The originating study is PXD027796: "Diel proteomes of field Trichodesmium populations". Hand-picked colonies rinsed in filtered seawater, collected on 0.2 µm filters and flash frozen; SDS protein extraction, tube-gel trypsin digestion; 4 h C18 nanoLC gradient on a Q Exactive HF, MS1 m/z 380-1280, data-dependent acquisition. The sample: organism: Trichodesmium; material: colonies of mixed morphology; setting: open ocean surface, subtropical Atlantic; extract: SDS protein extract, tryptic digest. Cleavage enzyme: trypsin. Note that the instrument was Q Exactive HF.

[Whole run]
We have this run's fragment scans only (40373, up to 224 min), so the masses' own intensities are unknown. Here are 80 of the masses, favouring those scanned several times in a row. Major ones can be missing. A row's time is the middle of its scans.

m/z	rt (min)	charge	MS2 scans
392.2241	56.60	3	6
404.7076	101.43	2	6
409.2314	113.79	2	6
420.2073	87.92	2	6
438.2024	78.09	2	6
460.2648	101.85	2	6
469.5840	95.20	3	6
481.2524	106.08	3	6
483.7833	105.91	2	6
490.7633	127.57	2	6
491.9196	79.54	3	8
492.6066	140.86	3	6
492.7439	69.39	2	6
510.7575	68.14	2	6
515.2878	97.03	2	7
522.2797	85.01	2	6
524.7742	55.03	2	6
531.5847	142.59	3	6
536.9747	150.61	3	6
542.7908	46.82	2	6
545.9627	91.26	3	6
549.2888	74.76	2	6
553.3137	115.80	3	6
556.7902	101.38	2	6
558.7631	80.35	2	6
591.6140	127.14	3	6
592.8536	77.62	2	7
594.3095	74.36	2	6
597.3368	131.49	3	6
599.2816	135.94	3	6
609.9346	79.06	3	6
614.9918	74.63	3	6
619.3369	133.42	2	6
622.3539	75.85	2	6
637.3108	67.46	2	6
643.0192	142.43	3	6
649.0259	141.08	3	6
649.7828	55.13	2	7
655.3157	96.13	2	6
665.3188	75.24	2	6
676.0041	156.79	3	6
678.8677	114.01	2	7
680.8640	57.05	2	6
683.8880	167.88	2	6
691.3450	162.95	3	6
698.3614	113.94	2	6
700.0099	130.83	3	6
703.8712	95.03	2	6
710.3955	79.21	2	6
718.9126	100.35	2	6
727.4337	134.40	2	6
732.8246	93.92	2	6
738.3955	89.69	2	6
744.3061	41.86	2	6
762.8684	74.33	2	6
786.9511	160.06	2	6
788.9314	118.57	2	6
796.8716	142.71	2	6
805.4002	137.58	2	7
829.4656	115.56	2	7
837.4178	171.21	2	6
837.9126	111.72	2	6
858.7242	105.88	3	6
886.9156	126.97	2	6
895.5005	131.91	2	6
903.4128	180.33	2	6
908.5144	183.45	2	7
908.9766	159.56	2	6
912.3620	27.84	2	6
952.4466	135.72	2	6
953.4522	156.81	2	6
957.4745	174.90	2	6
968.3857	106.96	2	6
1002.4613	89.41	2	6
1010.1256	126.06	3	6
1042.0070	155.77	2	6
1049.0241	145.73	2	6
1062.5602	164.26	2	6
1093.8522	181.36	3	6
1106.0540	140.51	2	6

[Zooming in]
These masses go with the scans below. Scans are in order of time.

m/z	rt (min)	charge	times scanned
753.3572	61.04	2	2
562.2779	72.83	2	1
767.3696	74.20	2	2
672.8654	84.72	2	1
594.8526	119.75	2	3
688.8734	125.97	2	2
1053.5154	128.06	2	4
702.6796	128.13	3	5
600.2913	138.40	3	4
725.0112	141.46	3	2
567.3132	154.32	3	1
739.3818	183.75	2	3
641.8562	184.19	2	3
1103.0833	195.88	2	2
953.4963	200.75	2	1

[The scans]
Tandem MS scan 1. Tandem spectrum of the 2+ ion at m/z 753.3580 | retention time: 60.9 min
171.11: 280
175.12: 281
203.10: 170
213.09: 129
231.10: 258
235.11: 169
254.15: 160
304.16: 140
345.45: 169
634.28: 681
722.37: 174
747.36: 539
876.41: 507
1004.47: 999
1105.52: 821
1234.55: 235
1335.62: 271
Suggested sequence: AVTETGAELSNEER
Estimated probability: 0.99
Interpreted peaks: 1004.47 y9+; 1105.52 y10+; 634.28 y5+; 747.36 y6+; 876.41 y7+; 175.12 y1+; 171.11 b2+; 1335.62 y12+; 231.10 internal-TE; 1234.55 y11+; 203.10 internal-TE-CO; 254.15 b3-H2O+; 304.16 y2+; 213.09 internal-TE-H2O

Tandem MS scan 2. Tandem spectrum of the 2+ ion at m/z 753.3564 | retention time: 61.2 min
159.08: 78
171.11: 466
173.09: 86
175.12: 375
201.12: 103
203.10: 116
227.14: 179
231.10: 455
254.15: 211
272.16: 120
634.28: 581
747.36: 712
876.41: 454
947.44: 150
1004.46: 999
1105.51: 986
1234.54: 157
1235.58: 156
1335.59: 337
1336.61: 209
Same precursor as scan 1 and at about the same time. Shared peaks include scan 1's y1+, y5+, y6+, y7+, y9+, y10+, y11+ and y12+.
Suggested sequence: AVTETGAELSNEER
Estimated probability: 0.99
Interpreted peaks: 1004.46 y9+; 1105.51 y10+; 747.36 y6+; 634.28 y5+; 171.11 b2+; 231.10 internal-TE; 876.41 y7+; 175.12 y1+; 1335.59 y12+; 254.15 b3-H2O+; 1234.54 y11+; 947.44 y8+; 272.16 b3+; 203.10 internal-TE-CO; 201.12 internal-VT; 159.08 internal-TG

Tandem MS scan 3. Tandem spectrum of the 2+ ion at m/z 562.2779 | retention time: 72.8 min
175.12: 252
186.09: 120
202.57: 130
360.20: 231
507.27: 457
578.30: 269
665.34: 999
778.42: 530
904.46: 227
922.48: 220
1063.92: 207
Suggested sequence: GGSGSLSAFGQR
Estimated probability: 0.99
Interpreted peaks: 665.34 y6+; 778.42 y7+; 507.27 y4+; 578.30 y5+; 175.12 y1+; 360.20 y3+; 904.46 y9-H2O+; 922.48 y9+; 186.09 internal-GQ

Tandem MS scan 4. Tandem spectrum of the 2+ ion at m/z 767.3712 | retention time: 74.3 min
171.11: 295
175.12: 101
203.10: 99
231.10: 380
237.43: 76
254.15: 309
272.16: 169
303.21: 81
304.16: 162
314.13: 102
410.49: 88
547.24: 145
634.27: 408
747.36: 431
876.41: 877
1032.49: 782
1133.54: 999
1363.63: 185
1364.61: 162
Suggested sequence: unassigned

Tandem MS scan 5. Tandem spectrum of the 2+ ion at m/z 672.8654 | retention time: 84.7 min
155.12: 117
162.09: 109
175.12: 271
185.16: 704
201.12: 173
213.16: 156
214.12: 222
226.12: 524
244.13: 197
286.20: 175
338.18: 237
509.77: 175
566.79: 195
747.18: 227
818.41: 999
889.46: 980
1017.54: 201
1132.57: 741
Suggested sequence: none found

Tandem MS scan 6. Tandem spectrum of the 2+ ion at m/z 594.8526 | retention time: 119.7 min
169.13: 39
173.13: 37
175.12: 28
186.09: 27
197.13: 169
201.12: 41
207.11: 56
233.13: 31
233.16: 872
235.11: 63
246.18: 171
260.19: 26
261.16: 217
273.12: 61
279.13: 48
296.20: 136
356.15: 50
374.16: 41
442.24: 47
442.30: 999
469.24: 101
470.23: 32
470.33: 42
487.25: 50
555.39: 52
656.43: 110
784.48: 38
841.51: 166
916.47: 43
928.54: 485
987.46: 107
Suggested sequence: LFSGQTLPVVK
Estimated probability: 0.99
Interpreted peaks: 442.30 y4+; 233.16 a2+; 928.54 y9+; 261.16 b2+; 246.18 y2+; 197.13 internal-PV; 841.51 y8+; 296.20 internal-PVV; 656.43 y6+; 235.11 internal-FS; 273.12 internal-SGQ; 207.11 internal-FS-CO; 555.39 y5+; 374.16 internal-SGQT; 169.13 internal-PV-CO; 186.09 internal-GQ

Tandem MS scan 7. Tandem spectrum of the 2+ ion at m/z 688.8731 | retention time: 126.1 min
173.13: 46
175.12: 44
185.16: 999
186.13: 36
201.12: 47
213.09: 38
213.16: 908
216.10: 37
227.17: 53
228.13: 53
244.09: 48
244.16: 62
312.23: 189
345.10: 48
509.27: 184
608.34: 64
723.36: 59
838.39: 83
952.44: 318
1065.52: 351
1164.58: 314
Suggested sequence: VIVLNDDVNTFK
Estimated probability: 0.99
Interpreted peaks: 185.16 a2+; 213.16 b2+; 1065.52 y9+; 952.44 y8+; 1164.58 y10+; 312.23 b3+; 509.27 y4+; 838.39 y7+; 608.34 y5+; 723.36 y6+; 228.13 internal-LN; 345.10 internal-NDD; 216.10 internal-NT

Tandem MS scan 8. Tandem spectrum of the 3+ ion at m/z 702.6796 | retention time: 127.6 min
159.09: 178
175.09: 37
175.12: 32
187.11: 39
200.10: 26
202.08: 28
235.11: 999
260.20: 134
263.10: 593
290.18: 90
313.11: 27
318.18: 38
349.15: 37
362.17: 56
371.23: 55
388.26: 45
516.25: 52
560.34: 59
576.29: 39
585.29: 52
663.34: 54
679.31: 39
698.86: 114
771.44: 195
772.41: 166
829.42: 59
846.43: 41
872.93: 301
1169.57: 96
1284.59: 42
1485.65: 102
Suggested sequence: DFVSNFARPPEGNDTAQIK
Estimated probability: 0.99
Interpreted peaks: 235.11 a2+; 263.10 b2+; 872.93 y16++; 260.20 y2+; 698.86 y13++; 1169.57 y11+; 560.34 y5+; 829.42 y15++; 362.17 b3+; 371.23 y3-NH3+; 663.34 y12++; 585.29 y11++; 388.26 y3+; 846.43 y8+; 576.29 y11-H2O++; 187.11 internal-VS; 349.15 internal-SNF; 202.08 internal-SN; 200.10 internal-AQ

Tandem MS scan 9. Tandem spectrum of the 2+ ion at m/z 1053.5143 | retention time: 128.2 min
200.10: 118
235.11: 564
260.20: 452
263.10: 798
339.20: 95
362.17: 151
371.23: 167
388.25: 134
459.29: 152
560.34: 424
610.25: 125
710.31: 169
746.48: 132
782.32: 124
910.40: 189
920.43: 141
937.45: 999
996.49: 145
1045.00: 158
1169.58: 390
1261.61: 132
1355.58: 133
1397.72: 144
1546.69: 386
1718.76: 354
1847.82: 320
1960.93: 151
The same neutral mass as scan 8, at another charge. Shared peaks include that scan's b2+, b3+, y2+, y3+, y5+ and y11+.
Suggested sequence: DFVSNFARPPEGNDTAQIK
Estimated probability: 0.90
Interpreted peaks: 937.45 b8+; 263.10 b2+; 235.11 a2+; 260.20 y2+; 560.34 y5+; 1169.58 y11+; 1546.69 b14+; 710.31 b6+; 371.23 y3-NH3+; 1045.00 precursor-NH3++; 459.29 y4+; 362.17 b3+; 920.43 b8-NH3+; 388.25 y3+; 610.25 internal-PPEGND; 200.10 internal-AQ

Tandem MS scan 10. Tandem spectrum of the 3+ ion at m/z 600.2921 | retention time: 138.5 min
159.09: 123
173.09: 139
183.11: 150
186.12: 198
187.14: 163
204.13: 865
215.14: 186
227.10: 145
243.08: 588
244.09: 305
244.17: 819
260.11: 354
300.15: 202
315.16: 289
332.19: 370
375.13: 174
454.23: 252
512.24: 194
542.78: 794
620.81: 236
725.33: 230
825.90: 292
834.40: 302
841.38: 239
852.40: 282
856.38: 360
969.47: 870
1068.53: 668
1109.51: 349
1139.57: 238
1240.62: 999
Suggested sequence: MQDAITAVINSSDVQGK with a sodium ion in place of a proton (+21.982 Da); the site is not settled
Estimated probability: 0.90
Interpreted peaks: 1240.62 y12+; 969.47 y9+; 204.13 y2+; 1068.53 y10+; 243.08 b2-NH3+; 332.19 y3+; 856.38 y8+; 260.11 b2+; 244.09 internal-QD; 834.40 y16++; 825.90 y16-NH3++; 315.16 y3-NH3+; 1139.57 y11+; 620.81 y12++; 300.15 internal-DAI; 186.12 y2-H2O+; 215.14 internal-IT; 375.13 b3+; 187.14 internal-IT-CO; 173.09 internal-TA

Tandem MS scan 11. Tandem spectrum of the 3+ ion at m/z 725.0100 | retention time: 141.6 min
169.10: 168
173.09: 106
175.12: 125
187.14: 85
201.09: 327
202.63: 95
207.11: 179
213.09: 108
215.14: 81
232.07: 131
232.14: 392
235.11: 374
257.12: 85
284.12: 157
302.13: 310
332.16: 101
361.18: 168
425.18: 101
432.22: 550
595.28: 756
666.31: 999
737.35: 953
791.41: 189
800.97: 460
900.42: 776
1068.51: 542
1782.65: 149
Suggested sequence: AETLTFQQADPAYAAYAEGR
Estimated probability: 0.99
Interpreted peaks: 666.31 y6+; 737.35 y7+; 900.42 y8+; 595.28 y5+; 432.22 y4+; 1068.51 y10+; 232.14 y2+; 235.11 internal-AY; 201.09 b2+; 302.13 b3+; 207.11 internal-AY-CO; 169.10 internal-PA; 361.18 y3+; 284.12 b3-H2O+; 175.12 y1+; 213.09 internal-DP; 173.09 a2+; 332.16 internal-PAY; 187.14 internal-TL-CO; 257.12 internal-QQ; 215.14 internal-TL

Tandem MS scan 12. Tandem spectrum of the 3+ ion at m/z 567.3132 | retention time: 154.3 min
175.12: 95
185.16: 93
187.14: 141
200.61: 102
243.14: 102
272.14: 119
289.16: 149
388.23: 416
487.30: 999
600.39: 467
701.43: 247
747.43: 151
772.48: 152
Suggested sequence: EDIEKEALATLVVNR
Estimated probability: 0.99
Interpreted peaks: 487.30 y4+; 600.39 y5+; 388.23 y3+; 701.43 y6+; 772.48 y7+; 289.16 y2+; 272.14 y2-NH3+; 243.14 internal-IE; 175.12 y1+

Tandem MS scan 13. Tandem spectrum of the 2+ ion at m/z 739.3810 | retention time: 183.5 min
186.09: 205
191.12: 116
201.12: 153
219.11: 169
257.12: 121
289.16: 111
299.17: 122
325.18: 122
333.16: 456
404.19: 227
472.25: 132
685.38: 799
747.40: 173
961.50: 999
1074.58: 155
Suggested sequence: FANAIFEPLWNR
Estimated probability: 0.99
Interpreted peaks: 961.50 y7+; 685.38 y5+; 333.16 b3+; 404.19 b4+; 186.09 internal-AN; 219.11 b2+; 1074.58 y8+; 299.17 internal-NAI; 257.12 internal-ANA; 191.12 a2+; 289.16 y2+

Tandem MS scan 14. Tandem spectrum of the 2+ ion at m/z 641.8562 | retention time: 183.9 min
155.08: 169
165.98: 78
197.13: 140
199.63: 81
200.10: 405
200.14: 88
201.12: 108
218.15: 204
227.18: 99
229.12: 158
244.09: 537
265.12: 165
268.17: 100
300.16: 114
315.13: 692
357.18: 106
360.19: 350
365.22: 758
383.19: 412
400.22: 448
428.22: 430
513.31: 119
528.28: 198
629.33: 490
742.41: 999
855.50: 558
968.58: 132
Suggested sequence: AGADLILTYFAK
Estimated probability: 0.99
Interpreted peaks: 742.41 y6+; 365.22 y3+; 315.13 b4+; 855.50 y7+; 244.09 internal-GAD; 629.33 y5+; 400.22 a5+; 428.22 b5+; 200.10 b3+; 218.15 y2+; 528.28 y4+; 265.12 internal-TY; 229.12 internal-DL; 968.58 y8+; 300.16 internal-ADL; 201.12 y2-NH3+; 357.18 internal-GADL; 227.18 internal-LI; 200.14 y2-H2O+

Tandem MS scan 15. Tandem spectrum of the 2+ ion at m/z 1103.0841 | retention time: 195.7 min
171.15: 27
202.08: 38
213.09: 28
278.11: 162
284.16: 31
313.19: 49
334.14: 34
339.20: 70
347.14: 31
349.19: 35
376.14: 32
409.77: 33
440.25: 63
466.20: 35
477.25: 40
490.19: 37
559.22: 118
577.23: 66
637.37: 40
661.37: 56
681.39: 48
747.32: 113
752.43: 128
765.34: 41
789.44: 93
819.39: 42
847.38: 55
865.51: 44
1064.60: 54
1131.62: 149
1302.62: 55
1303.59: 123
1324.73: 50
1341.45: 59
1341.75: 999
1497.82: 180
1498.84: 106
Suggested sequence: ETYNSLGVPIAATVQAIQAMK
Estimated probability: 0.90
Interpreted peaks: 1341.75 y13+; 1497.82 y15+; 278.11 internal-YN; 1131.62 y11+; 747.32 b7-H2O+; 789.44 y7+; 577.23 b5-H2O+; 661.37 y6+; 847.38 b8-NH3+; 1324.73 y13-NH3+; 313.19 internal-QAI; 765.34 b7+; 477.25 y4+; 202.08 internal-NS; 490.19 b4-H2O+; 349.19 y3+; 466.20 internal-TYNS; 376.14 b3-H2O+; 213.09 b2-H2O+

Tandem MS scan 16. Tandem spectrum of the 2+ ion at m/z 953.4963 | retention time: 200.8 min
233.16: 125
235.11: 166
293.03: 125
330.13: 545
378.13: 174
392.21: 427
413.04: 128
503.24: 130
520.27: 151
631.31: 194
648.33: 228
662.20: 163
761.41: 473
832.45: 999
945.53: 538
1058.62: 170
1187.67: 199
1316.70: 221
Suggested sequence: VDDFLEELLAIQQTGSK
Estimated probability: 0.99
Interpreted peaks: 832.45 y8+; 330.13 b3+; 945.53 y9+; 761.41 y7+; 392.21 y4+; 648.33 y6+; 1316.70 y12+; 1187.67 y11+; 631.31 y6-NH3+; 378.13 internal-DDF; 1058.62 y10+; 520.27 y5+; 503.24 y5-NH3+

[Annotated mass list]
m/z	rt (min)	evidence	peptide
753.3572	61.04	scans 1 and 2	AVTETGAELSNEER
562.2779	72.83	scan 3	GGSGSLSAFGQR
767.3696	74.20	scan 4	no label
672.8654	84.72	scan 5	no label
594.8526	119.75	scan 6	LFSGQTLPVVK
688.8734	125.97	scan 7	VIVLNDDVNTFK
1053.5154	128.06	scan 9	DFVSNFARPPEGNDTAQIK
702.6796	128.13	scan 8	DFVSNFARPPEGNDTAQIK
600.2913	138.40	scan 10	MQDAITAVINSSDVQGK and a sodium ion in place of a proton (+21.982 Da), position not fixed by the fragments
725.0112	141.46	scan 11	AETLTFQQADPAYAAYAEGR
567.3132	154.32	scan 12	EDIEKEALATLVVNR
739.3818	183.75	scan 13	FANAIFEPLWNR
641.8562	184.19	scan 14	AGADLILTYFAK
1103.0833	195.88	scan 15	ETYNSLGVPIAATVQAIQAMK
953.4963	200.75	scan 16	VDDFLEELLAIQQTGSK